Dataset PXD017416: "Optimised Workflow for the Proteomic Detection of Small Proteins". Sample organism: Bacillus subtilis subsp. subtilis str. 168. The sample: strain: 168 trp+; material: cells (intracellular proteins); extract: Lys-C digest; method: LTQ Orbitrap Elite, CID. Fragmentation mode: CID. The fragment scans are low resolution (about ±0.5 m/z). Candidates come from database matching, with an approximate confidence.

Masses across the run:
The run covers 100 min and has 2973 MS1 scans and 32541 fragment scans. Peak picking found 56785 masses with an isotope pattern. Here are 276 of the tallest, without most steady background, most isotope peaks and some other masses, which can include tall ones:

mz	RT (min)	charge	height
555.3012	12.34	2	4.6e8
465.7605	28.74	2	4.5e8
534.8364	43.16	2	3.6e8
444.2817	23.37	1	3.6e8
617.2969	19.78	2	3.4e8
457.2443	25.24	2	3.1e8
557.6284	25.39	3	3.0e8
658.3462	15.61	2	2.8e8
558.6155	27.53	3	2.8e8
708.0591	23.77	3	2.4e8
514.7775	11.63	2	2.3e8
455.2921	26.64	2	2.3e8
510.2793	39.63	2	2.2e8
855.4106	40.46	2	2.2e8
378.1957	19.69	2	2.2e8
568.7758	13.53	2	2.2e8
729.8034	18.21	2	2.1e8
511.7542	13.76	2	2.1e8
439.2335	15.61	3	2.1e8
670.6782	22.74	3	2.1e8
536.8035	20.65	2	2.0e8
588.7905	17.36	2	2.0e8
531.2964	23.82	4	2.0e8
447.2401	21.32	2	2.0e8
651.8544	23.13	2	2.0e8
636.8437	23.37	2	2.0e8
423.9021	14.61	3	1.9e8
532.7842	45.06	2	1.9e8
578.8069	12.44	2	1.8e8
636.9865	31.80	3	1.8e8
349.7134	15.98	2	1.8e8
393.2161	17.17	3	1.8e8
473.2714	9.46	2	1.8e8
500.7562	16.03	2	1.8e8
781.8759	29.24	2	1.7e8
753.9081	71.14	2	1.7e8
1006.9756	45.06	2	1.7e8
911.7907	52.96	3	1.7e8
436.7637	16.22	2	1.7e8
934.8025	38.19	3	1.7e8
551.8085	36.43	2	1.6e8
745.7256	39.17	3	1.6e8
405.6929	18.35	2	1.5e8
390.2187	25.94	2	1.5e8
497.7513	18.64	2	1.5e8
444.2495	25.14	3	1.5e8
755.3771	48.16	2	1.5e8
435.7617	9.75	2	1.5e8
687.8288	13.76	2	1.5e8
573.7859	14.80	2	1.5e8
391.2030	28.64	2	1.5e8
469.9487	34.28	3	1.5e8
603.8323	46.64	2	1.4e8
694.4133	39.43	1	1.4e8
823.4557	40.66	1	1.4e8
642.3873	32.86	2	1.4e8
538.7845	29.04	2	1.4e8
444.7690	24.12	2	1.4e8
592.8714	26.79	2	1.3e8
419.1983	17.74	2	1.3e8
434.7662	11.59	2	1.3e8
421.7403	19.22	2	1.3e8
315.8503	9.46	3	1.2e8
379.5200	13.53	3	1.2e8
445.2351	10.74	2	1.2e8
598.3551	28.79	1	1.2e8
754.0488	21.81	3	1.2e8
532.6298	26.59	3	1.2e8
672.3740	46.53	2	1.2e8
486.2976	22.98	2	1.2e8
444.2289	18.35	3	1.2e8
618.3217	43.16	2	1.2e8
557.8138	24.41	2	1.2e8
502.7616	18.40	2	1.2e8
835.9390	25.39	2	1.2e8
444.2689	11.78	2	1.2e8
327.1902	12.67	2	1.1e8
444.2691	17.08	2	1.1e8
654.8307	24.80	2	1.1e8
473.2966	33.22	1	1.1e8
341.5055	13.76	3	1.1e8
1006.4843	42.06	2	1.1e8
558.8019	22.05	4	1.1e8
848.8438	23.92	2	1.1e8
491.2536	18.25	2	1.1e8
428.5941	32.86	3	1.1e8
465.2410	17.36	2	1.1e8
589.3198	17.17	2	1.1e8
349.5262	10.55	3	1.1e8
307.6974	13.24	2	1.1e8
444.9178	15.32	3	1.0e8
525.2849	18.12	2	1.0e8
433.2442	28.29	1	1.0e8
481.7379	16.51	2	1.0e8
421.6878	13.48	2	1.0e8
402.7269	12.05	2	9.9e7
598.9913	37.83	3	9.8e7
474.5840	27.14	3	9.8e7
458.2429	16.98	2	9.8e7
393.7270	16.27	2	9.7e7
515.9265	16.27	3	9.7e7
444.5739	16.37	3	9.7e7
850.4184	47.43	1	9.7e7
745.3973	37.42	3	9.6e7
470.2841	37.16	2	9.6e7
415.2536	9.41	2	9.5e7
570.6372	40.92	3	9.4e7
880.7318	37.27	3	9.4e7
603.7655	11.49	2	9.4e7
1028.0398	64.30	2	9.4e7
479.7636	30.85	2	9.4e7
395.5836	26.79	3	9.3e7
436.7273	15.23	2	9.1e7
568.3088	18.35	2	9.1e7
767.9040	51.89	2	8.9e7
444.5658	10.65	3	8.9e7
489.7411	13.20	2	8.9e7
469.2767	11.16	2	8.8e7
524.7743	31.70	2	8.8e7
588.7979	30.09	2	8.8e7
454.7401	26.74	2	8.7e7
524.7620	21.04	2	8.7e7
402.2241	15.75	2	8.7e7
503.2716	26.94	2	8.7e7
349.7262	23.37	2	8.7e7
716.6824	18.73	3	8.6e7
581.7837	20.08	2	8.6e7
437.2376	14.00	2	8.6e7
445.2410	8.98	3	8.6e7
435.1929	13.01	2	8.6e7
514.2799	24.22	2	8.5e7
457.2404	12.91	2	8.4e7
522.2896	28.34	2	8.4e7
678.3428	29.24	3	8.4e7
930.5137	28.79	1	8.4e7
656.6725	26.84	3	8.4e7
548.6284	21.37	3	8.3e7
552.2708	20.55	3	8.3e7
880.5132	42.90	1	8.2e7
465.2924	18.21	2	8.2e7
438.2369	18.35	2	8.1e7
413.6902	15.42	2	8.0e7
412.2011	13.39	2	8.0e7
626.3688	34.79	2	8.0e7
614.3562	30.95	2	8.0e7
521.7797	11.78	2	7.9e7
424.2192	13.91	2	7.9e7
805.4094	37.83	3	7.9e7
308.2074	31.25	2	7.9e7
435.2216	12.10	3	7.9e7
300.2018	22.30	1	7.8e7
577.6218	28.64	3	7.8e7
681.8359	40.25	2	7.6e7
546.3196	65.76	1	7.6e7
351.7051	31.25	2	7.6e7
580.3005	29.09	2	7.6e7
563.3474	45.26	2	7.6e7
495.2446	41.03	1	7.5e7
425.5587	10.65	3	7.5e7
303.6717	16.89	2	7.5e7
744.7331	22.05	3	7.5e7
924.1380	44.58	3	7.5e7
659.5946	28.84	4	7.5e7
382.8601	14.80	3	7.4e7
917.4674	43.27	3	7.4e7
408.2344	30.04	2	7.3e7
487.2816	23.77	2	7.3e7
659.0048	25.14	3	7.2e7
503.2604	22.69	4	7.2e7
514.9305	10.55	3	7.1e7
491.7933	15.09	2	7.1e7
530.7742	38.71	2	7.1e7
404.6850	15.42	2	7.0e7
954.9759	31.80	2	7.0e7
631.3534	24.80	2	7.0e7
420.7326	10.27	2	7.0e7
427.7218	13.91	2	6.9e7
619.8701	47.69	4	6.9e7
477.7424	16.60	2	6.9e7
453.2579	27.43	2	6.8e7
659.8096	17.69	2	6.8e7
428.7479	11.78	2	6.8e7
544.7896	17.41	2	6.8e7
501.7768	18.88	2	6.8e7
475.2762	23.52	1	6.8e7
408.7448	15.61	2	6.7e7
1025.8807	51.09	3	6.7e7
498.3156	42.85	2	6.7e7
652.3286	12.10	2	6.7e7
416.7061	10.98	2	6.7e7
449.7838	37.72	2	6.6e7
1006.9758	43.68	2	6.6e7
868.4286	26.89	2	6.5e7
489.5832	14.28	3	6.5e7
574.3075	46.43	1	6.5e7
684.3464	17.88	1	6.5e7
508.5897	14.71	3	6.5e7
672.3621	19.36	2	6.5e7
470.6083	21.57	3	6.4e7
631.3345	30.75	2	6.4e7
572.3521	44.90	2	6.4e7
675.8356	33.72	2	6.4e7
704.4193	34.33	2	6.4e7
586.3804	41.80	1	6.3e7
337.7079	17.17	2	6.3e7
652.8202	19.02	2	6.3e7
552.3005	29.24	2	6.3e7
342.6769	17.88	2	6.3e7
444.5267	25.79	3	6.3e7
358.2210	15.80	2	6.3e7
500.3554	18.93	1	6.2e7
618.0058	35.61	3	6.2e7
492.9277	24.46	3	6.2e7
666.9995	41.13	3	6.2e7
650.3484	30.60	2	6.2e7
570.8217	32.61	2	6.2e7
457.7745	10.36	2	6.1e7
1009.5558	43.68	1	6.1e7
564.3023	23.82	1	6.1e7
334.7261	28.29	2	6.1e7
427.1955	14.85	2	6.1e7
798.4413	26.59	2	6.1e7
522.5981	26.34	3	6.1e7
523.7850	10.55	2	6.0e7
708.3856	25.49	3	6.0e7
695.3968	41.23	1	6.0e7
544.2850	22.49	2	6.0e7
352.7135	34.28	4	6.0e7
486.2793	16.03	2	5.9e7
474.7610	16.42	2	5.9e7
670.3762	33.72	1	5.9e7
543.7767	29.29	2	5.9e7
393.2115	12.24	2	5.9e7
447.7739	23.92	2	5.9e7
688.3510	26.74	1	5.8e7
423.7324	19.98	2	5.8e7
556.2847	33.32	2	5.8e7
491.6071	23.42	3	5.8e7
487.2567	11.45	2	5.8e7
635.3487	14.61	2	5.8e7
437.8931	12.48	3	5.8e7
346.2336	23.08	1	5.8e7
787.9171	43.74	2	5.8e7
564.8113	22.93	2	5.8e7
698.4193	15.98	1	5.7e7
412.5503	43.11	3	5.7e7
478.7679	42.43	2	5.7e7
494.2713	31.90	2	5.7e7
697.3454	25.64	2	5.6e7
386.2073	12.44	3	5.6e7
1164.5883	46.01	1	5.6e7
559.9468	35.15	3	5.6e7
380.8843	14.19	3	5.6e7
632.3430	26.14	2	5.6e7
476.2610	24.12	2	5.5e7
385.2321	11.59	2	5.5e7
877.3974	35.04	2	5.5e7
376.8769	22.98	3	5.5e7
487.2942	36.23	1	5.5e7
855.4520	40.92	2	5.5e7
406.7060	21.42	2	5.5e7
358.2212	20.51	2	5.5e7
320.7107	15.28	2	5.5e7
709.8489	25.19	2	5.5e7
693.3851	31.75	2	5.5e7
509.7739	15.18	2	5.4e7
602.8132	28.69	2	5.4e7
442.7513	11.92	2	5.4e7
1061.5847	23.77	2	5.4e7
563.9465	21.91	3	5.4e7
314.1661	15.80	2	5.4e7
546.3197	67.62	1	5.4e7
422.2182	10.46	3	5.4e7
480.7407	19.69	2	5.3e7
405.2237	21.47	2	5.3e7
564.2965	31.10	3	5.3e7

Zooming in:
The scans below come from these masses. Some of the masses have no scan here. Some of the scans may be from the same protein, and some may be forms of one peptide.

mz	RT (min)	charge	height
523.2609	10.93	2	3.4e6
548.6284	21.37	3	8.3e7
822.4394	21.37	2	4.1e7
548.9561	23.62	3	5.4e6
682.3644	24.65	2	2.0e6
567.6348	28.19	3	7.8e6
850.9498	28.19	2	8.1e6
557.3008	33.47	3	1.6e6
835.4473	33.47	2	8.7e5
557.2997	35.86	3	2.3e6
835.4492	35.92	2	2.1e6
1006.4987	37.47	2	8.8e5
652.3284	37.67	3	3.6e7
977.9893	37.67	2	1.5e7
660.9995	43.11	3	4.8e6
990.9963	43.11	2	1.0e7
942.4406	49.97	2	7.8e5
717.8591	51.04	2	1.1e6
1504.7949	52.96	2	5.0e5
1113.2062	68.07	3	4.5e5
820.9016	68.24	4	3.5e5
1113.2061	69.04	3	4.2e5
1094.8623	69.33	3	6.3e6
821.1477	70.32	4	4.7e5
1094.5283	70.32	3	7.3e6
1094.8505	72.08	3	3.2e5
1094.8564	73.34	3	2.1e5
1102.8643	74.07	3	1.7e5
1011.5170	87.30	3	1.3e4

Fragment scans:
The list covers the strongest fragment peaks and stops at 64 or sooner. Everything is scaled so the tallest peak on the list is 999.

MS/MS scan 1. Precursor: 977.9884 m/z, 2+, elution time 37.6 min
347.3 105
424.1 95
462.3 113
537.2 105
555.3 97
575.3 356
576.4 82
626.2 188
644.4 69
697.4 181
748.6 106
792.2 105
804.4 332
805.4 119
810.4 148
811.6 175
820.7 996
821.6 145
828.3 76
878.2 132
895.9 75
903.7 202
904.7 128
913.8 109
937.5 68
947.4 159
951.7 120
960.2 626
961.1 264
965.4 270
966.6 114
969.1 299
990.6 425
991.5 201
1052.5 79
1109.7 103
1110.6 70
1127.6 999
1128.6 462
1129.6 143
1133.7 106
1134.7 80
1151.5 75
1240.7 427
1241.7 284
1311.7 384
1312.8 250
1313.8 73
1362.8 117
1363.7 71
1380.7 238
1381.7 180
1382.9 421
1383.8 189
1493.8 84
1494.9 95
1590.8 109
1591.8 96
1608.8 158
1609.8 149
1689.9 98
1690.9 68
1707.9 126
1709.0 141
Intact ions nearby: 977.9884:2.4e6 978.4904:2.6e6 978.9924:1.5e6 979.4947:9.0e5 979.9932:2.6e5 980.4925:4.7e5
Proposed peptide: EADGSIAALHSVNDLDVTK
Match probability: 99%
Lower-ranked matches: none
From: Flagellin (hag, P02968)
Fragment matches:
y10	1127.6
y16^2+	820.7
y10 isotope	1128.6
y11	1240.7
y9	990.6
y13	1382.9
y12	1311.7
y5	575.3
y7	804.4
prec-H2O^2+	969.1
y11 isotope	1241.7
b10	965.4
y12 isotope	1312.8
b14	1380.7
y9 isotope	991.5
y13 isotope	1383.8
b7-H2O	626.2
b8-H2O	697.4
b14 isotope	1381.7
y16-H2O^2+	811.6
b10-H2O	947.4
b16	1608.8
b16 isotope	1609.8
b9-H2O	810.4
b17 isotope	1709.0
y17^2+	878.2
b17	1707.9
y7 isotope	805.4
b10 isotope	966.6
y4	462.3
y18^2+	913.8
b16-H2O	1590.8
b12-H2O	1133.7
y14^2+	748.6
y3	347.3
y15^2+	792.2
y10-H2O	1109.7
b17-H2O	1689.9
b6-H2O	555.3
b15 isotope	1494.9
b15	1493.8
y5 isotope	576.4
b12-H2O isotope	1134.7
b11	1052.5
b9	828.3
b12	1151.5
b7	644.4
a10	937.5

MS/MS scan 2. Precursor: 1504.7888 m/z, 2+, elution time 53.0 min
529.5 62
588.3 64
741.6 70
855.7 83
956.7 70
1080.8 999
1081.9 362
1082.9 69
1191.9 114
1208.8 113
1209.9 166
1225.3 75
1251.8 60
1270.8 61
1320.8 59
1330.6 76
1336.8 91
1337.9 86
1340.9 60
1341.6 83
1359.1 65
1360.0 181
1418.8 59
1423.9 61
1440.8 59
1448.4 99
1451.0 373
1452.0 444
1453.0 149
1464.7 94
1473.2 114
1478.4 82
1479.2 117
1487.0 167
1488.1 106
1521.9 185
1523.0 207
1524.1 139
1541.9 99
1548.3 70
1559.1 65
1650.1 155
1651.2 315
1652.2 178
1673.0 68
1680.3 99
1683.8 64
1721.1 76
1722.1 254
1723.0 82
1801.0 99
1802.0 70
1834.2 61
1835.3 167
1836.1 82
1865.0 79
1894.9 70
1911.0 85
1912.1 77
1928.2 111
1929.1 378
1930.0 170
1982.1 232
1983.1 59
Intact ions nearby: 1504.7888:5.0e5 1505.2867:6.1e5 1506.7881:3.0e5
Proposed peptide: NNILSQASQAM[+15.9949]LAQ[+0.9840]ANQQPQNVLQLLR
Match probability: 55%
Lower-ranked matches: NNILSQASQAM[+15.9949]LAQAN[+0.9840]QQPQNVLQLLR (15%); NNILSQASQAM[+15.9949]LAQANQ[+0.9840]QPQNVLQLLR (5%); something unlisted (25%)
From: Flagellin (hag, P02968), if the peptide is right
Fragment matches (best match):
y9	1080.8
b18	1929.1
y12	1451.0
y9 isotope	1081.9
y14	1651.2
y15	1722.1
y17	1982.1
y13 isotope	1523.0
y13	1521.9
y14 isotope	1652.2
b18 isotope	1930.0
y16	1835.3
y10-NH3	1191.9
y10	1208.8
b17	1801.0
b15-NH3	1541.9
y11	1336.8
y11 isotope	1337.9
b18-H2O	1911.0
y7	855.7
y15 isotope	1723.0
y22-H2O^2+	1225.3
b9	956.7
b17 isotope	1802.0
b16	1673.0
b15	1559.1
b13	1359.1
y4	529.5
b12-NH3	1270.8
b13-H2O	1340.9
y17 isotope	1983.1

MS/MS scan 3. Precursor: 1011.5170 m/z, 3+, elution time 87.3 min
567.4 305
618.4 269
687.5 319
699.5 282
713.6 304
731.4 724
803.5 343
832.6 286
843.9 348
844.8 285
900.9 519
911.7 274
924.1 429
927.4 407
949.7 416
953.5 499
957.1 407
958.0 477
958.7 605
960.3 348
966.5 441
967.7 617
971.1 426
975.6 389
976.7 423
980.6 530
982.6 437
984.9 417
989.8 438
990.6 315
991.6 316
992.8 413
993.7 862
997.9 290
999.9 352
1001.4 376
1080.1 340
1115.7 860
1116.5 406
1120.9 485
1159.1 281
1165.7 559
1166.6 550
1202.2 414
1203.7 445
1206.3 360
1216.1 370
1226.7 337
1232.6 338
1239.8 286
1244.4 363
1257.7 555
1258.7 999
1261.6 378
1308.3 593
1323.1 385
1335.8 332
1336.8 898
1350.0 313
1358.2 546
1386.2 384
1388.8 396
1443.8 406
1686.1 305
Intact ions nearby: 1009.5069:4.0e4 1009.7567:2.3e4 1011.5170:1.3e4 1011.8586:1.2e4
Proposed peptide: NLVFQIGAN[+0.9840]ATQQISVNIEDMGADALGIK as its M+1 isotope
Match probability: 50%
Lower-ranked matches: something unlisted (50%)
From: Flagellin (hag, P02968), if the peptide is right
Fragment matches:
b12	1258.7
b9	958.7
b26^2+	1358.2
b17^2+	900.9
b18^2+	957.1
b16^2+	843.9
y12	1232.6
y7	687.5
y23^2+	1159.1

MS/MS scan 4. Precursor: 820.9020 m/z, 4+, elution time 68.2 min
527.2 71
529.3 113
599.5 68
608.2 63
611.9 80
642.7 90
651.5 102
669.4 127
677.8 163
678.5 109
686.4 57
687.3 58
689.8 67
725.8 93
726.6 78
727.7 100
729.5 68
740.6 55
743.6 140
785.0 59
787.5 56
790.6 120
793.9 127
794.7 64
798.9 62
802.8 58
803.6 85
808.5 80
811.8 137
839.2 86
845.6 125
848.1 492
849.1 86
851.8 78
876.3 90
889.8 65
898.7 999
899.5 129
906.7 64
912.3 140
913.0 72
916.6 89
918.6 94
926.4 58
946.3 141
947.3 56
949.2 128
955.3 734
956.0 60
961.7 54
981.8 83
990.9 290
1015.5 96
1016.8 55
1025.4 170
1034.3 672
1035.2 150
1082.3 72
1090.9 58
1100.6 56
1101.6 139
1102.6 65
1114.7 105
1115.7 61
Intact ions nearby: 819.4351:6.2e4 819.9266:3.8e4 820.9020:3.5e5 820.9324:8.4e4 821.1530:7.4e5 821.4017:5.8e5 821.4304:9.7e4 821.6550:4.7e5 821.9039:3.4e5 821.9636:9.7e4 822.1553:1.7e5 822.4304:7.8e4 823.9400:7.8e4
Proposed peptide: ATDLQSIQDEISALTDEIDGISNRTEFNGK
Match probability: 99%
Lower-ranked matches: none
From: Flagellin (hag, P02968)
Fragment matches:
y16^2+	898.7
y17^2+	955.3
y19^2+	1034.3
y15^2+	848.1
y18^2+	990.9
b10	1101.6
b15^2+	793.9
y12^2+	669.4
y14^2+	790.6
b5	529.3
y20^3+	727.7
y13^2+	725.8
b7	729.5
b10 isotope	1102.6

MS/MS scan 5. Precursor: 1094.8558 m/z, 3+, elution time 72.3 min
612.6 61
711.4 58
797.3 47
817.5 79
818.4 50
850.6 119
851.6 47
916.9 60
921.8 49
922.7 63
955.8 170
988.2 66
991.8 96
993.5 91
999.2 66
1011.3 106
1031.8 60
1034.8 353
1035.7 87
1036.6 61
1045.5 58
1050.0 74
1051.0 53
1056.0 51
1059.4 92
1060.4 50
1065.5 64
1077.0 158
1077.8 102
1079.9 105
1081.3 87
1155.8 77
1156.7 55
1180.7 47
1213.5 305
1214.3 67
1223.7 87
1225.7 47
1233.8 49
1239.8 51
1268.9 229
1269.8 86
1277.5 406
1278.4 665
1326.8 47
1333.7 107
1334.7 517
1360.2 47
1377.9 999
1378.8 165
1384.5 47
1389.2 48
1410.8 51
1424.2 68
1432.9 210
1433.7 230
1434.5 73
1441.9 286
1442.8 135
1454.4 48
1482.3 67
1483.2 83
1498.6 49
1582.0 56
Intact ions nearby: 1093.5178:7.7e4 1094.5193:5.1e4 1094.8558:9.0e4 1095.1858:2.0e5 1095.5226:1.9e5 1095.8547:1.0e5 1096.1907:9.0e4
Proposed peptide: ATDLQSIQDEISALTDEIDGISN[+0.9840]RTEFN[+0.9840]GK
Match probability: 35%
Lower-ranked matches: ATDLQSIQ[+0.9840]DEISALTDEIDGISNRTEFN[+0.9840]GK (5%); ATDLQSIQ[+0.9840]DEISALTDEIDGISN[+0.9840]RTEFNGK (5%); something unlisted (55%)
From: Flagellin (hag, P02968), if the peptide is right
Fragment matches (best match):
y25^2+	1377.9
y23^2+	1277.5
y19^2+	1034.8
y22^2+	1213.5
y26^2+	1441.9
y26-H2O^2+	1432.9
y18^2+	991.8
b27^2+	1483.2
b7-H2O	711.4

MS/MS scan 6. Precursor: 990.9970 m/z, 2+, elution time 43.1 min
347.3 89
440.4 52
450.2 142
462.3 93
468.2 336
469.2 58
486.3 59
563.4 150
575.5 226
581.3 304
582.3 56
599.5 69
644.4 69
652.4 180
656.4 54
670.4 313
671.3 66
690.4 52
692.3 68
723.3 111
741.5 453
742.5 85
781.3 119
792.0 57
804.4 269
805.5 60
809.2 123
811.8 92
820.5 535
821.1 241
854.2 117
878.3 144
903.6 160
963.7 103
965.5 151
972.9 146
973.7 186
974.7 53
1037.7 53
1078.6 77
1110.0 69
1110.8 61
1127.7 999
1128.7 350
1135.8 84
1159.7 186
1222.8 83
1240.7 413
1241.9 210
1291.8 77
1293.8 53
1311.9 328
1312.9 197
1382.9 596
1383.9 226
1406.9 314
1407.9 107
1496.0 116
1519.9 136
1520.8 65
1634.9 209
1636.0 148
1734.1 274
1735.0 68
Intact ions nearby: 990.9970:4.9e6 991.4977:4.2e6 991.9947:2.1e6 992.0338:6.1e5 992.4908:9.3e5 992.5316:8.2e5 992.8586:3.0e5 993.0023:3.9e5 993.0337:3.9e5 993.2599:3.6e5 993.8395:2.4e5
Relative to scan 1, the neutral mass is about 26.02 Da heavier. Shared peaks include that scan's y7, y10, y11, y12, y13, y15^2+, y16^2+ and y17^2+. Moved by the same mass: scan 1's b7 to 670.4, b11 to 1078.6, b14 to 1406.9, b15 to 1519.9, b16 to 1634.9.
Proposed peptide: [+26.0157]-EADGSIAALHSVNDLDVTK
Match probability: 85%
Lower-ranked matches: something unlisted (15%)
From: Flagellin (hag, P02968)
Fragment matches:
y10	1127.7
y13	1382.9
y16^2+	820.5
b8	741.5
y11	1240.7
y10 isotope	1128.7
b5-H2O	468.2
y12	1311.9
b14	1406.9
b7	670.4
b6-H2O	581.3
b17	1734.1
y7	804.4
y13 isotope	1383.9
y5	575.5
y11 isotope	1241.9
b16	1634.9
y12 isotope	1312.9
b12-H2O	1159.7
b10-H2O or y9-NH3	973.7
b7-H2O	652.4
y8	903.6
b16 isotope	1636.0
y17^2+	878.3
b15	1519.9
y14	1496.0
b8-H2O	723.3
b14 isotope	1407.9
y4	462.3
y3	347.3
b8 isotope	742.5
y11-H2O	1222.8
b13	1291.8
b11	1078.6
b6	599.5
b17 isotope	1735.0
b7 isotope	671.3
b15 isotope	1520.8
y7 isotope	805.5
b5	486.3
y15^2+	792.0
b6-H2O isotope	582.3
y12^2+	656.4
y12-H2O	1293.8
y6	690.4

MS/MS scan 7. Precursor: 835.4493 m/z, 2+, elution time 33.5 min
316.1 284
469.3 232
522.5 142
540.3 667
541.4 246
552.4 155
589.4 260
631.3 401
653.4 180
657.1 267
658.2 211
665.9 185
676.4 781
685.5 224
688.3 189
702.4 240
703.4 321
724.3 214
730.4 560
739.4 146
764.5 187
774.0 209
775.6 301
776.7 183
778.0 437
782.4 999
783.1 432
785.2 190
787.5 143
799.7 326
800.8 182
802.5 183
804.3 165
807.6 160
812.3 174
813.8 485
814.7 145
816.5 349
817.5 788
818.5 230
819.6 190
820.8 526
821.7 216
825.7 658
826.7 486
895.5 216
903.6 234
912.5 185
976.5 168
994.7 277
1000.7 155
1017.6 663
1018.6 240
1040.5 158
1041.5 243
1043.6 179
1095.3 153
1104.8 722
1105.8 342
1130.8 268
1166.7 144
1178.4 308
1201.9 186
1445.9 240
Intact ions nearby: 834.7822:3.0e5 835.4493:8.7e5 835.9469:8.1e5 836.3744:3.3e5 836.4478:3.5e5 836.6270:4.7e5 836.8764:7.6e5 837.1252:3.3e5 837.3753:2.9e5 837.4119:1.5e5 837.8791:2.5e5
Proposed peptide: [+26.0157]-VVDEAINQVSSQRAK
Match probability: 85%
Lower-ranked matches: something unlisted (15%)
From: Flagellin (hag, P02968)
Fragment matches:
y6	676.4
b5	540.3
y9	1017.6
y7	775.6
b9	994.7
y10	1130.8
y12-H2O^2+	657.1
y5	589.4
b5 isotope	541.4
y9 isotope	1018.6
y13	1445.9
y8	903.6
b4	469.3
b8	895.5
y11	1201.9
y12^2+	665.9
y7 isotope	776.7
b6	653.4

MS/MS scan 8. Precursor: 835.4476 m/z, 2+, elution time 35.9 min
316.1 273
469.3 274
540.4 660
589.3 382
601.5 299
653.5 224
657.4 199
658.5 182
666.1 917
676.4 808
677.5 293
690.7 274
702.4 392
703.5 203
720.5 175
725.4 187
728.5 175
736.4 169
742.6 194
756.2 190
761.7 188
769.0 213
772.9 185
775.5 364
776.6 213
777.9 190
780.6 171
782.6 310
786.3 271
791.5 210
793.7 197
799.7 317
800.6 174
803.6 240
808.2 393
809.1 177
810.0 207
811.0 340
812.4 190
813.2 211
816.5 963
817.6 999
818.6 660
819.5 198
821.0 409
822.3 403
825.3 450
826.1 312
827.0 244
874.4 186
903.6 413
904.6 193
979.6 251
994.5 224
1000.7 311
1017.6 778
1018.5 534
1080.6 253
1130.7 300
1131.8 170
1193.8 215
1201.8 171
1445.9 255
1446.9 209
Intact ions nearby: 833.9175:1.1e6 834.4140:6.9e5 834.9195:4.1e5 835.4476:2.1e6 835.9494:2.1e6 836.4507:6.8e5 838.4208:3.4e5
Same precursor as scan 7, but 2 min later. Shared peaks include that scan's y6, y7, y8, y9, y10, y11, y12^2+ and y13.
Proposed peptide: [+26.0157]-VVDEAINQVSSQRAK
Match probability: 85%
Lower-ranked matches: something unlisted (15%)
From: Flagellin (hag, P02968)
Fragment matches:
y12^2+	666.1
y6	676.4
y9	1017.6
b5	540.4
y9 isotope	1018.5
y8	903.6
y5	589.3
y7	775.5
y10	1130.7
y11^2+	601.5
y6 isotope	677.5
b4	469.3
y13	1445.9
b9	994.5
b6	653.5
y7 isotope	776.6
y13 isotope	1446.9
y8 isotope	904.6
y14^2+	772.9
y11	1201.8
y10 isotope	1131.8

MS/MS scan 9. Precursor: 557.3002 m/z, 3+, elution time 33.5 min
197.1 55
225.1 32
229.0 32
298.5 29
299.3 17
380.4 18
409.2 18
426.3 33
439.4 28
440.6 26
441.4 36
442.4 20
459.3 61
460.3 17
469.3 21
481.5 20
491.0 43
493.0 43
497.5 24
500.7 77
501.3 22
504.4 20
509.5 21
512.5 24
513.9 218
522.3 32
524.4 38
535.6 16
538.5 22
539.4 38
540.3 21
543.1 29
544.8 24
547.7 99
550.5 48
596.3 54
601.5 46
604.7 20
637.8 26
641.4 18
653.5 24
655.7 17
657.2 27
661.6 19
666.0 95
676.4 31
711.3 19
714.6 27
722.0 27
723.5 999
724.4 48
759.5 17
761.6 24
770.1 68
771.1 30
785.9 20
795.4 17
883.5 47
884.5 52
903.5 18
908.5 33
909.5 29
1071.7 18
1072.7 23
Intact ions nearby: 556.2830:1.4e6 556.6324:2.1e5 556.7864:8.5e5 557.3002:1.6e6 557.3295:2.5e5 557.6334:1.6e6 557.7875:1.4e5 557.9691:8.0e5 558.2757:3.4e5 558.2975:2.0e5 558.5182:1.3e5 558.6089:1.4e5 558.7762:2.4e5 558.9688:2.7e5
Same neutral mass as scan 8, in a different charge state, but 2 min earlier. Shared peaks include scan 8's b4, b6, y6, y8, y11^2+ and y12^2+.
Proposed peptide: [+26.0157]-VVDEAINQVSSQRAK
Match probability: 55%
Lower-ranked matches: something unlisted (45%)
From: Flagellin (hag, P02968), if the peptide is right
Fragment matches:
y13^2+	723.5
y12^2+	666.0
a2	197.1
y11^2+	601.5
b5-H2O	522.3
b2	225.1
y6	676.4
b6	653.5
b4	469.3
y9^2+	509.5
y8	903.5

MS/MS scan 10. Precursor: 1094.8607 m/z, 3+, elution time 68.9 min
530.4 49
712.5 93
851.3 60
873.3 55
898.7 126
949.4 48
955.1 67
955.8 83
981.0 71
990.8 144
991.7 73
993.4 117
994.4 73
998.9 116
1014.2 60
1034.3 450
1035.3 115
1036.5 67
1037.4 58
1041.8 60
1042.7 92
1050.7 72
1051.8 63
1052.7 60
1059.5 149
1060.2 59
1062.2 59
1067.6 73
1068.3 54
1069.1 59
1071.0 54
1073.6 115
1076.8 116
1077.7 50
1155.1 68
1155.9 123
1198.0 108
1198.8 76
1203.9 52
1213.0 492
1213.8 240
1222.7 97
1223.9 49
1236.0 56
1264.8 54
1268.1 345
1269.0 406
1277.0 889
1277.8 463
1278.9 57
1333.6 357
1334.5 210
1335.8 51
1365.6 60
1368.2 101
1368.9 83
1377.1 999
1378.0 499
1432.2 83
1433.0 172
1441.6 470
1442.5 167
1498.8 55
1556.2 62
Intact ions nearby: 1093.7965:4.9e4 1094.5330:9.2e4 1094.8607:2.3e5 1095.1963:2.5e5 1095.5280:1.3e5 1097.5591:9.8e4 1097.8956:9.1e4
Proposed peptide: ATDLQ[+0.9840]SIQDEISALTDEIDGISNRTEFN[+0.9840]GK
Match probability: 40%
Lower-ranked matches: ATDLQSIQ[+0.9840]DEISALTDEIDGISNRTEFNGK as its M+1 isotope (30%); ATDLQ[+0.9840]SIQDEISALTDEIDGISN[+0.9840]RTEFNGK (15%); something unlisted (15%)
From: Flagellin (hag, P02968), if the peptide is right
Fragment matches (best match):
y25^2+	1377.1
y23^2+	1277.0
y22^2+	1213.0
y26^2+	1441.6
y19^2+	1034.3
y24^2+	1333.6
y23-H2O^2+	1268.1
y18^2+	990.8
y16^2+	898.7
y21^2+	1155.9
y25-H2O^2+	1368.2
b7-H2O	712.5
y17^2+ or y26-H2O^3+	955.8
b5	530.4
y8-NH3	949.4

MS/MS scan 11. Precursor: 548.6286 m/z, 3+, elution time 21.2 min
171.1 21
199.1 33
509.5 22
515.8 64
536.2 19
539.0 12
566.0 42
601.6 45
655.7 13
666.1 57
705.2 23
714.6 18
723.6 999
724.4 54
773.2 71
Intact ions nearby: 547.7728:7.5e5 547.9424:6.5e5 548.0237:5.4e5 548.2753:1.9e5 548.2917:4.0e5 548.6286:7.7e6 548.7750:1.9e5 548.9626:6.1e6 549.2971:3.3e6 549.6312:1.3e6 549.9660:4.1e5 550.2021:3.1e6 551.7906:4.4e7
Relative to scan 8, this peptide measures about 26.02 Da lighter. Recurring here: scan 8's y11^2+, y12^2+ and y14^2+.
Proposed peptide: VVDEAINQVSSQRAK
Match probability: 90%
Lower-ranked matches: none
From: Flagellin (hag, P02968)
Fragment matches:
y13^2+	723.6
y14^2+	773.2
y14^3+	515.8
y12^2+	666.1
y11^2+	601.6
y10^2+	566.0
b2	199.1
y9^2+	509.5
a2	171.1

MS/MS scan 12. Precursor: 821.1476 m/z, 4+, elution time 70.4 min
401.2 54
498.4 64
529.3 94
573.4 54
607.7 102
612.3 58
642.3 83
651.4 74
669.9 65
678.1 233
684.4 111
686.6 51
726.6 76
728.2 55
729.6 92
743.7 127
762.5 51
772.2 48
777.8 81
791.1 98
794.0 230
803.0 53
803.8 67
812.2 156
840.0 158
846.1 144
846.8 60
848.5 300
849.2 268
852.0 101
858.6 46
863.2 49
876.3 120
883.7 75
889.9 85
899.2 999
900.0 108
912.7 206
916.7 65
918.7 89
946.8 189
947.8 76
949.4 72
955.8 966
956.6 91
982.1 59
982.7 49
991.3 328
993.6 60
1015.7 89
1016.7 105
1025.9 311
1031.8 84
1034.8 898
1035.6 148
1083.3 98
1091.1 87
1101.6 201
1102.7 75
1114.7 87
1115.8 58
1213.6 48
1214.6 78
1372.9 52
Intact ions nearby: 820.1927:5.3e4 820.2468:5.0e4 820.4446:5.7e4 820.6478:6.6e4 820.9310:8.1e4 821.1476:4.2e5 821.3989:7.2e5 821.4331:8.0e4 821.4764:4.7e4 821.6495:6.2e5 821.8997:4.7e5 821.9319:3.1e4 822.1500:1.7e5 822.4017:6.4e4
Relative to scan 4, this peptide measures about 0.98 Da heavier. The peaks in common include scan 4's b5, b7, b10, b15^2+, y14^2+, y15^2+, y17^2+ and y18^2+.
Proposed peptide: ATDLQSIQDEISALTDEIDGISNRTEFN[+0.9840]GK
Match probability: 75%
Lower-ranked matches: ATDLQSIQDEISALTDEIDGISN[+0.9840]RTEFNGK (10%)
From: Flagellin (hag, P02968)
Fragment matches (best match):
y16^2+	899.2
y17^2+	955.8
y19^2+	1034.8
y18^2+	991.3
y15^2+	848.5
b15^2+	794.0
b10	1101.6
y14^2+	791.1
b5	529.3
b7	729.6
y25^3+	918.7
y20^2+	1091.1
b11	1214.6
y13^2+	726.6
b10 isotope	1102.7
y8-NH3	949.4
y12^2+	669.9
y18-H2O^2+	982.1
y11^2+	612.3
b4	401.2
b13	1372.9

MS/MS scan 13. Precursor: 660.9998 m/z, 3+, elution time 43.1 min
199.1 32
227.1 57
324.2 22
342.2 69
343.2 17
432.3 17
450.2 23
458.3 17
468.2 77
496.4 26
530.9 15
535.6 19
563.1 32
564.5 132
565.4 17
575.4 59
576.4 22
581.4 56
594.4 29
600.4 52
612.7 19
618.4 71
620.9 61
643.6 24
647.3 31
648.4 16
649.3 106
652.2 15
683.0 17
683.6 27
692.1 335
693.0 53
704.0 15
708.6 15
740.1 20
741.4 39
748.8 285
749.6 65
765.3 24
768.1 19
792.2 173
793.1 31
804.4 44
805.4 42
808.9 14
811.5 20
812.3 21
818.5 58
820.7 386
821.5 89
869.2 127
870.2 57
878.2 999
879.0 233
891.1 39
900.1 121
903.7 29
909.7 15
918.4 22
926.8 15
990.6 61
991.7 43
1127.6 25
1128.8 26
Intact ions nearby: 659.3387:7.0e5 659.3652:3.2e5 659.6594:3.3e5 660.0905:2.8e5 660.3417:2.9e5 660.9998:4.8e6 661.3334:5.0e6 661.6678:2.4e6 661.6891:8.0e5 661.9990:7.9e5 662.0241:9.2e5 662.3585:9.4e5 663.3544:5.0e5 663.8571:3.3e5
The same neutral mass as scan 6, at another charge and at about the same time. The peaks in common include that scan's b8, y5, y7, y10, y15^2+, y16^2+ and y17^2+.
Proposed peptide: [+26.0157]-EADGSIAALHSVNDLDVTK
Match probability: 85%
Lower-ranked matches: something unlisted (15%)
From: Flagellin (hag, P02968)
Fragment matches:
y17^2+	878.2
y16^2+	820.7
y13^2+	692.1
y14^2+	748.8
y15^2+	792.2
y10^2+	564.5
y17-H2O^2+	869.2
b5-H2O	468.2
b3	342.2
y9	990.6
y11^2+	620.9
y5	575.4
b2	227.1
b6-H2O	581.4
y7	804.4
y9 isotope	991.7
b8	741.4
a2	199.1
y10	1127.6
b3-H2O	324.2
y5 isotope	576.4

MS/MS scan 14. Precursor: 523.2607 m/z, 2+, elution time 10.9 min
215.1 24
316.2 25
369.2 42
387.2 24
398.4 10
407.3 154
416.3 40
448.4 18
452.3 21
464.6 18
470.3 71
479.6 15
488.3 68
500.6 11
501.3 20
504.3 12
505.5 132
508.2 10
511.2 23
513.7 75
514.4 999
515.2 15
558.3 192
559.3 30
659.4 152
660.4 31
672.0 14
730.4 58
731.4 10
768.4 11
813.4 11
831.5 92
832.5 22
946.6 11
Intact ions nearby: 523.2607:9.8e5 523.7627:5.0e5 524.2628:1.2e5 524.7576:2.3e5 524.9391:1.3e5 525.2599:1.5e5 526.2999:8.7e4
Proposed peptide: VDTATPANQ[+0.9840]K
Match probability: 60%
Lower-ranked matches: VDTATPAN[+0.9840]QK (35%)
From: Flagellin (hag, P02968)
Fragment matches (best match):
prec-H2O^2+	514.4
y5	558.3
y8-H2O^2+	407.3
y6	659.4
y8	831.5
b5-H2O	470.3
b5	488.3
y7	730.4
b4-H2O	369.2
y8^2+	416.3
y6 isotope	660.4
y5 isotope	559.3
b3	316.2
b4	387.2
b2	215.1
y8 isotope	832.5
y7 isotope	731.4

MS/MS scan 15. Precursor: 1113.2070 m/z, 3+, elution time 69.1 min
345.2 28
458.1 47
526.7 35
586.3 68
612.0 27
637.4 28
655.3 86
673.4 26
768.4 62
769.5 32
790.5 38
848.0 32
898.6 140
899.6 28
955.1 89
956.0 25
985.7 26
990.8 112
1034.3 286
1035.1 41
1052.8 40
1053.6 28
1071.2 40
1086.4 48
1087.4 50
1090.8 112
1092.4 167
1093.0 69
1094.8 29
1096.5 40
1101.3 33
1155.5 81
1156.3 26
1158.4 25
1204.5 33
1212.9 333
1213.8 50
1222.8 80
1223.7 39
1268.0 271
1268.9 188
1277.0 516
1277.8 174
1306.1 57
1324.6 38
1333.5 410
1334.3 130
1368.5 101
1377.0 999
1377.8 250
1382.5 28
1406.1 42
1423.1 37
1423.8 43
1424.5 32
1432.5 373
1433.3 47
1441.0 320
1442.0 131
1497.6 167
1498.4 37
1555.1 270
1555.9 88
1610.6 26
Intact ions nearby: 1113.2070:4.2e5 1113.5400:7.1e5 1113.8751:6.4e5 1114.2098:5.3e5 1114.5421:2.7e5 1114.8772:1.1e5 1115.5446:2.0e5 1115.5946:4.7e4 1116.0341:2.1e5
Relative to scan 4, this peptide measures about 57.02 Da heavier. Shared peaks include scan 4's y14^2+, y15^2+, y16^2+, y17^2+, y18^2+ and y19^2+. Moved by the same mass: scan 4's b5 to 586.3, b10 to 1158.4.
Proposed peptide: [+57.0215]-ATDLQSIQDEISALTDEIDGISNRTEFNGK
Match probability: 65%
Lower-ranked matches: ATD[+57.0215]LQSIQDEISALTDEIDGISNRTEFNGK (5%); something unlisted (30%)
From: Flagellin (hag, P02968), if the peptide is right
Fragment matches (best match):
y25^2+	1377.0
y23^2+	1277.0
y24^2+	1333.5
y22^2+	1212.9
y26^2+	1441.0
y19^2+	1034.3
y23-H2O^2+ or y23-NH3^2+	1268.0
y28^2+	1555.1
y27^2+	1497.6
y16^2+	898.6
y18^2+	990.8
y20^2+	1090.8
y17^2+	955.1
b6-H2O	655.3
y21^2+	1155.5
y11	1222.8
b5	586.3
b7-H2O	768.4
y11 isotope	1223.7
y14^2+	790.5
y9^2+	526.7
y15^2+	848.0
b3	345.2
y11^2+	612.0
b6	673.4
b10	1158.4

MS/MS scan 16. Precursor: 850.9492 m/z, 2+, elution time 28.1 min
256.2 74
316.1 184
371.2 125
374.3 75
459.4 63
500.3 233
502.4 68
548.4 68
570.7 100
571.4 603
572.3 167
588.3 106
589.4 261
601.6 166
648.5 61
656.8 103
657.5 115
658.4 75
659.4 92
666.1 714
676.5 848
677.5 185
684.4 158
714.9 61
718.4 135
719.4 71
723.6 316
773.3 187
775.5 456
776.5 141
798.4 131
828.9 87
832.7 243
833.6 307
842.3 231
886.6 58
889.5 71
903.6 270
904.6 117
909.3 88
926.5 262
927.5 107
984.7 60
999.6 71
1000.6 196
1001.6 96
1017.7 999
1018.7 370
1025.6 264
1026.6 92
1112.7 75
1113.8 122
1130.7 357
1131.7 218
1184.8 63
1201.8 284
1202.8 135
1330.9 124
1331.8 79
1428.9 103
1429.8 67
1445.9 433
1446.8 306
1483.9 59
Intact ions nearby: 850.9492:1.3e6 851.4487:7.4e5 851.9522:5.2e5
Against scan 11, this peptide measures about 57.02 Da heavier. Recurring here: that scan's y11^2+, y12^2+, y13^2+ and y14^2+. Moved by the same mass: that scan's b2 to 256.2.
Proposed peptide: [+57.0215]-VVDEAINQVSSQRAK
Match probability: 90%
Lower-ranked matches: none
From: Flagellin (hag, P02968)
Fragment matches:
y9	1017.7
y6	676.5
y12^2+	666.1
b5	571.4
y7	775.5
y13	1445.9
y9 isotope	1018.7
y10	1130.7
y13^2+	723.6
y13 isotope	1446.8
y11	1201.8
y8	903.6
b9	1025.6
b8	926.5
y5	589.4
b4	500.3
prec-H2O^2+	842.3
y10 isotope	1131.7
y9-NH3	1000.6
y14^2+	773.3
y6 isotope	677.5
b5 isotope	572.3
y11^2+	601.6
b6	684.4
y7 isotope	776.5
y11 isotope	1202.8
b7	798.4
b3	371.2
y12	1330.9
y10-NH3	1113.8
y8 isotope	904.6
b8 isotope	927.5
y9-NH3 isotope	1001.6
b9 isotope	1026.6
y6-NH3	659.4
y12 isotope	1331.8
y3	374.3
b2	256.2
y9-H2O	999.6
y4	502.4
y11-NH3	1184.8
b13	1483.9
y8-NH3	886.6

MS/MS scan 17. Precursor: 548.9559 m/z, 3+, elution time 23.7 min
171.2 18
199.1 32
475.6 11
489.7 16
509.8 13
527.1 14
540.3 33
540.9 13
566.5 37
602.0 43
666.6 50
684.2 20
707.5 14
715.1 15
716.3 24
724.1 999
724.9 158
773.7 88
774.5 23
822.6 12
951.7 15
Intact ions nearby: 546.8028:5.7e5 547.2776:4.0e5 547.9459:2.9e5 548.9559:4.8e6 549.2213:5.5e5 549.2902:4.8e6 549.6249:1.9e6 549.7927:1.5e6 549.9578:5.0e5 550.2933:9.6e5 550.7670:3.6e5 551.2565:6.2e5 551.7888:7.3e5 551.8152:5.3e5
Proposed peptide: VVDEAINQVSSQ[+0.9840]RAK
Match probability: 30%
Lower-ranked matches: VVDEAIN[+0.9840]QVSSQRAK (30%); VVDEAINQ[+0.9840]VSSQRAK (25%); something unlisted (15%)
From: Flagellin (hag, P02968)
Fragment matches (best match):
y13^2+	724.1
y14^2+	773.7
y12^2+	666.6
y11^2+	602.0
y10^2+	566.5
b2	199.1

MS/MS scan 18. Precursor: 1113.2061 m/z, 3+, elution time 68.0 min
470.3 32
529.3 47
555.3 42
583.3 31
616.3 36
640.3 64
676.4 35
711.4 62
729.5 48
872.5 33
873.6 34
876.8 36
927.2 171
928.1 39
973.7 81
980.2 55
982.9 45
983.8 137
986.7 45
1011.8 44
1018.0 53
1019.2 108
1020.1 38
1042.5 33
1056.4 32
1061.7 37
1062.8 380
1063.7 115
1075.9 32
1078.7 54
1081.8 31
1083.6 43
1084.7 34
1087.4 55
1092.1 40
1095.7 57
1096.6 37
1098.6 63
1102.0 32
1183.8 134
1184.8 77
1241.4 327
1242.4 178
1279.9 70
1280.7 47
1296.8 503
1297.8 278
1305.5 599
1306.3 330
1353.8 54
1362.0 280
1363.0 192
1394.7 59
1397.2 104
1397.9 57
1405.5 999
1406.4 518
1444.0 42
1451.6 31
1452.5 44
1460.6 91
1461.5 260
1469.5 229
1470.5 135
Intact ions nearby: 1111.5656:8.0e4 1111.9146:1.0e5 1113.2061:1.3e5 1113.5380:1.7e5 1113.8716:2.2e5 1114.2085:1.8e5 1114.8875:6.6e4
Against scan 4, this peptide measures about 57.02 Da heavier. Shared peaks include scan 4's b5 and b7. Shifted by that mass, divided by the ion's charge: scan 4's y16^2+ to 927.2, y17^2+ to 983.8, y18^2+ to 1019.2, y19^2+ to 1062.8.
Proposed peptide: ATDLQSIQDEISALTDEIDGISNRTE[+57.0215]FNGK
Match probability: 60%
Lower-ranked matches: something unlisted (40%)
From: Flagellin (hag, P02968), if the peptide is right
Fragment matches:
y25^2+	1405.5
y23^2+	1305.5
y19^2+	1062.8
y22^2+	1241.4
y24^2+	1362.0
y26^2+	1469.5
y16^2+	927.2
y17^2+	983.8
y21^2+	1183.8
y18^2+	1019.2
y26-H2O^2+ or y26-NH3^2+	1460.6
b7-H2O	711.4
y12	1394.7
b7	729.5
b5	529.3
y9^2+	555.3
b6	616.3

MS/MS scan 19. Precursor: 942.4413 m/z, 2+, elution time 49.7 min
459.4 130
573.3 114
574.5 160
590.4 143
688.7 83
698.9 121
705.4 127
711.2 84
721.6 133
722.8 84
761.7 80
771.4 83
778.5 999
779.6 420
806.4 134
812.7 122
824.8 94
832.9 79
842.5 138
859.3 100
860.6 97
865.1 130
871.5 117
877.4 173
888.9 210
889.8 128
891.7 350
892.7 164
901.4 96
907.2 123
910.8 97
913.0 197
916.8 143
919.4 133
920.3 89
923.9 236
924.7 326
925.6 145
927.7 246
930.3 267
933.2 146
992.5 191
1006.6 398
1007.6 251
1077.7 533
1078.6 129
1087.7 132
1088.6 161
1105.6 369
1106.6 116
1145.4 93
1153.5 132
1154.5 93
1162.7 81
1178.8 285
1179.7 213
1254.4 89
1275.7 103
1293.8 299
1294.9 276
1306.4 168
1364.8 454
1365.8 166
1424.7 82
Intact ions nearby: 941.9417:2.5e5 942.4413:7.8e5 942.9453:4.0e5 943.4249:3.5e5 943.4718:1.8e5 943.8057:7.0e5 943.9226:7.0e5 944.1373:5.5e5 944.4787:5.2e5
Proposed peptide: FADNAADTADIGFDAQLK as its M+1 isotope
Match probability: 90%
Lower-ranked matches: none
From: Flagellin (hag, P02968)
Fragment matches:
y7	778.5
y10	1077.7
y13	1364.8
y7 isotope	779.6
y9	1006.6
b11	1105.6
y8	891.7
y12	1293.8
y11	1178.8
y12 isotope	1294.9
y9 isotope	1007.6
y11 isotope	1179.7
b10	992.5
b9	877.4
y13 isotope	1365.8
y8 isotope	892.7
b11-NH3	1088.6
y5	574.5
prec-H2O^2+	933.2
b6	590.4
b8	806.4
y6	721.6
b11-H2O	1087.7
y4	459.4
y10 isotope	1078.6
b7	705.4
b11 isotope	1106.6
b6-NH3	573.3
y12-H2O	1275.7
b14	1424.7
b12	1162.7
y7-NH3	761.7
y16^2+	832.9

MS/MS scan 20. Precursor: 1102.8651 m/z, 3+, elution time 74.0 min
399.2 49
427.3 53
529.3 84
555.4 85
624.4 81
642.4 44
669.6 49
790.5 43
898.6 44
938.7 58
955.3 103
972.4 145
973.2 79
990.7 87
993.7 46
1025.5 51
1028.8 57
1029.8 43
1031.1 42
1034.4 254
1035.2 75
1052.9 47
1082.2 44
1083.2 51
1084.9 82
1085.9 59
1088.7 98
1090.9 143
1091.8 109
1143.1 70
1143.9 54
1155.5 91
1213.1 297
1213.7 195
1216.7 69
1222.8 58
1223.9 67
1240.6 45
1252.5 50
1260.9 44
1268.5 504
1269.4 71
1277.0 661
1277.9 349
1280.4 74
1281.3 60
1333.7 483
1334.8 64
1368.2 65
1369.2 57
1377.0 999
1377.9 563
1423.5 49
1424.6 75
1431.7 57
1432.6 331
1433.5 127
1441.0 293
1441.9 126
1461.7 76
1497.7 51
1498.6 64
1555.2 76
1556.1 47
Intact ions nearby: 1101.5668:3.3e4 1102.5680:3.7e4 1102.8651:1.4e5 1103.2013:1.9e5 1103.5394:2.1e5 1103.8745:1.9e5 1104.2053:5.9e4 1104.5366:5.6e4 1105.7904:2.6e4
Relative to scan 4, this peptide measures about 25.99 Da heavier. Recurring here: scan 4's y14^2+, y16^2+, y17^2+ and y18^2+. Shifted by that mass: scan 4's b5 to 555.4.
Proposed peptide: [+26.0157]-ATDLQSIQDEISALTDEIDGISNRTEFNGK
Match probability: 75%
Lower-ranked matches: something unlisted (25%)
From: Flagellin (hag, P02968), if the peptide is right
Fragment matches:
y25^2+	1377.0
y23^2+	1277.0
y22^2+	1213.1
y26^2+	1441.0
y20^2+	1090.9
y17^2+	955.3
y21^2+	1155.5
y18^2+	990.7
b5	555.4
b6-H2O	624.4
b4	427.3
b11	1240.6
y16^2+	898.6
b6	642.4
y14^2+	790.5

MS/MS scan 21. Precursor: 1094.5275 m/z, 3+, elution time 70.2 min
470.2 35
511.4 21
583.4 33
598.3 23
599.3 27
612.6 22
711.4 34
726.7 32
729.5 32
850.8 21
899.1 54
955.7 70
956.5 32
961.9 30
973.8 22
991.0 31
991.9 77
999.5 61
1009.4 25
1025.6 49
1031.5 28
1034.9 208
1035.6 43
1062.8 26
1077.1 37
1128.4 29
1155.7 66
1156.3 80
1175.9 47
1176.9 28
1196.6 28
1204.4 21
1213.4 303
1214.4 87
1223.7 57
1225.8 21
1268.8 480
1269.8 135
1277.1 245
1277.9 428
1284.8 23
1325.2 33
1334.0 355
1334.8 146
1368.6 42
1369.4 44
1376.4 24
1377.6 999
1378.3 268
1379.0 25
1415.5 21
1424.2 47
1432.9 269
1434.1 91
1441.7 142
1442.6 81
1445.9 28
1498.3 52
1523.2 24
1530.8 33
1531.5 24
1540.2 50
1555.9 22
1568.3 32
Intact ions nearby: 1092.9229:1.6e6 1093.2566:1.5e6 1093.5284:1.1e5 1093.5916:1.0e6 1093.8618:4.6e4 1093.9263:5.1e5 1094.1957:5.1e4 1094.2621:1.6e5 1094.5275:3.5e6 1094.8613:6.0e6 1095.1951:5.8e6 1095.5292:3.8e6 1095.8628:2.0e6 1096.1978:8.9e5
Relative to scan 4, the neutral mass is about 0.98 Da heavier. Shared peaks include scan 4's b7, y16^2+ and y18^2+.
Proposed peptide: ATDLQSIQDEISALTDEIDGISNRTEFN[+0.9840]GK
Match probability: 70%
Lower-ranked matches: ATDLQSIQDEISALTDEIDGISN[+0.9840]RTEFNGK (15%); something unlisted (15%)
From: Flagellin (hag, P02968)
Fragment matches (best match):
y25^2+	1377.6
y24^2+	1334.0
y22^2+	1213.4
y23^2+	1277.1
y19^2+	1034.9
y21^2+	1155.7
y11	1223.7
y16^2+	899.1
b7-H2O	711.4
b7	729.5
b29^2+	1568.3
y18^2+	991.0
b11-H2O	1196.6
b6-H2O	598.3

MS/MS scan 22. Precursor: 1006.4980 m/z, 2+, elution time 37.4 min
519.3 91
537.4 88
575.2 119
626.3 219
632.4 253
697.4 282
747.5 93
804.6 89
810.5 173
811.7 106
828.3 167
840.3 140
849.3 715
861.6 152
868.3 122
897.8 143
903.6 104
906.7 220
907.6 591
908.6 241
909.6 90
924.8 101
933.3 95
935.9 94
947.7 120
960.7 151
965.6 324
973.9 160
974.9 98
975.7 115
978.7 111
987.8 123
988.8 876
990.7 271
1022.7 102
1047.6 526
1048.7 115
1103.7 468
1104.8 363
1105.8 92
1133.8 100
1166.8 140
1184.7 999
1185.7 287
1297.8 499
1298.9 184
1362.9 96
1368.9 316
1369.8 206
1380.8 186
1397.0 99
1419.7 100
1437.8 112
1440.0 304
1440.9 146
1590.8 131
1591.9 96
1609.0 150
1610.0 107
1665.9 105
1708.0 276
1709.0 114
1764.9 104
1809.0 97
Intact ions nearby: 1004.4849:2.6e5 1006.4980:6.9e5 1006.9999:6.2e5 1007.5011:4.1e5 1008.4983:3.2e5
Proposed peptide: no peptide assigned

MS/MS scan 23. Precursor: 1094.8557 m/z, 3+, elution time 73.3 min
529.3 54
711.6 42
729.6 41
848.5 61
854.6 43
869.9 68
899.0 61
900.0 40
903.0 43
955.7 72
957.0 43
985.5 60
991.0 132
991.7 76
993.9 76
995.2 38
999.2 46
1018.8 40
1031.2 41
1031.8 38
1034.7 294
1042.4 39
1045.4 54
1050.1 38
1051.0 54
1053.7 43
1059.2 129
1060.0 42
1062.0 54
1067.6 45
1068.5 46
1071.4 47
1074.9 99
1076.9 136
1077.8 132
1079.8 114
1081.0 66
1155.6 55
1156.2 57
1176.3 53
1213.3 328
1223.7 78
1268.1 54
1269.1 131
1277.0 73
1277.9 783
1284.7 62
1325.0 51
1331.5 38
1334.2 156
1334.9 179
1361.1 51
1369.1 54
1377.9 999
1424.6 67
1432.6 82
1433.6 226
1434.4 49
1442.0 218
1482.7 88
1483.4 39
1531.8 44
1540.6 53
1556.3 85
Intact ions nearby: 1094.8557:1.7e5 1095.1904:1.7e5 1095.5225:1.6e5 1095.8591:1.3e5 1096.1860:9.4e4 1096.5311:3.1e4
Relative to scan 4, this peptide measures about 1.97 Da heavier. The peaks in common include that scan's b5, y15^2+, y16^2+, y18^2+ and y19^2+.
Proposed peptide: ATDLQSIQ[+0.9840]DEISALTDEIDGISNRTEFN[+0.9840]GK
Match probability: 90%
Lower-ranked matches: ATDLQSIQ[+0.9840]DEISALTDEIDGISN[+0.9840]RTEFNGK (10%)
From: Flagellin (hag, P02968)
Fragment matches (best match):
y25^2+	1377.9
y23^2+	1277.9
y22^2+	1213.3
y19^2+	1034.7
y13-H2O or y26-NH3^2+	1433.6
y26^2+	1442.0
y24^2+	1334.2
y18^2+	991.0
y23-NH3^2+ or y23-H2O^2+	1269.1
b20^2+	1059.2
b27^2+	1482.7
y26-H2O^2+	1432.6
y11	1223.7
y16^2+	899.0
y15^2+	848.5
y21^2+	1155.6
b5	529.3
y9	1053.7

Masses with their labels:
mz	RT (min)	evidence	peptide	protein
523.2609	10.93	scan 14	VDTATPANQ[+0.9840]K (site uncertain)	hag
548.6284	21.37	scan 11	VVDEAINQVSSQRAK	hag
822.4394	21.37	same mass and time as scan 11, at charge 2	VVDEAINQVSSQRAK	hag
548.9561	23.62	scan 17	VVDEAINQVSSQ[+0.9840]RAK (site uncertain)	hag
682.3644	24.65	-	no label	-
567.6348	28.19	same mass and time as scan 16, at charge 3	[+57.0215]-VVDEAINQVSSQRAK	hag
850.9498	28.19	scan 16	[+57.0215]-VVDEAINQVSSQRAK	hag
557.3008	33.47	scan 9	[+26.0157]-VVDEAINQVSSQRAK (uncertain)	hag, if the peptide is right
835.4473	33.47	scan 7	[+26.0157]-VVDEAINQVSSQRAK	hag
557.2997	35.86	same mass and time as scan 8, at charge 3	[+26.0157]-VVDEAINQVSSQRAK	hag
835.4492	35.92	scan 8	[+26.0157]-VVDEAINQVSSQRAK	hag
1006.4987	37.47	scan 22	no label	-
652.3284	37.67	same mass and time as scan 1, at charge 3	EADGSIAALHSVNDLDVTK	hag
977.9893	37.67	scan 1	EADGSIAALHSVNDLDVTK	hag
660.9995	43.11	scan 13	[+26.0157]-EADGSIAALHSVNDLDVTK	hag
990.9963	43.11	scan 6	[+26.0157]-EADGSIAALHSVNDLDVTK	hag
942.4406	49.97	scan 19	FADNAADTADIGFDAQLK as its M+1 isotope	hag
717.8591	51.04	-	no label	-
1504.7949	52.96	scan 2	NNILSQASQAM[+15.9949]LAQ[+0.9840]ANQQPQNVLQLLR (uncertain)	hag, if the peptide is right
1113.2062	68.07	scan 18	ATDLQSIQDEISALTDEIDGISNRTE[+57.0215]FNGK (uncertain)	hag, if the peptide is right
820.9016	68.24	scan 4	ATDLQSIQDEISALTDEIDGISNRTEFNGK	hag
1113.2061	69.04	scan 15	[+57.0215]-ATDLQSIQDEISALTDEIDGISNRTEFNGK (uncertain)	hag, if the peptide is right
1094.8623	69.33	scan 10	ATDLQ[+0.9840]SIQDEISALTDEIDGISNRTEFN[+0.9840]GK (only a guess)	hag, if the peptide is right
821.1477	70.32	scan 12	ATDLQSIQDEISALTDEIDGISNRTEFN[+0.9840]GK (site uncertain)	hag
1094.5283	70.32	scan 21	ATDLQSIQDEISALTDEIDGISNRTEFN[+0.9840]GK (site uncertain)	hag
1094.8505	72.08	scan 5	ATDLQSIQDEISALTDEIDGISN[+0.9840]RTEFN[+0.9840]GK (only a guess)	hag, if the peptide is right
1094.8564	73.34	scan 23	ATDLQSIQ[+0.9840]DEISALTDEIDGISNRTEFN[+0.9840]GK (site uncertain)	hag
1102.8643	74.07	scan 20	[+26.0157]-ATDLQSIQDEISALTDEIDGISNRTEFNGK (uncertain)	hag, if the peptide is right
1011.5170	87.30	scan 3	NLVFQIGAN[+0.9840]ATQQISVNIEDMGADALGIK as its M+1 isotope (uncertain)	hag, if the peptide is right

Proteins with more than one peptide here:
- Scans 1, 4, 6, 7, 8, 11, 12, 13, 14, 16, 17, 19, 21 and 23: 5 peptides of Flagellin (hag, P02968). These scans cover residues 106-135, 144-153 and 183-234 of its 304 residues. Scans 2, 3, 5, 9, 10, 15, 18 and 20 may belong here too.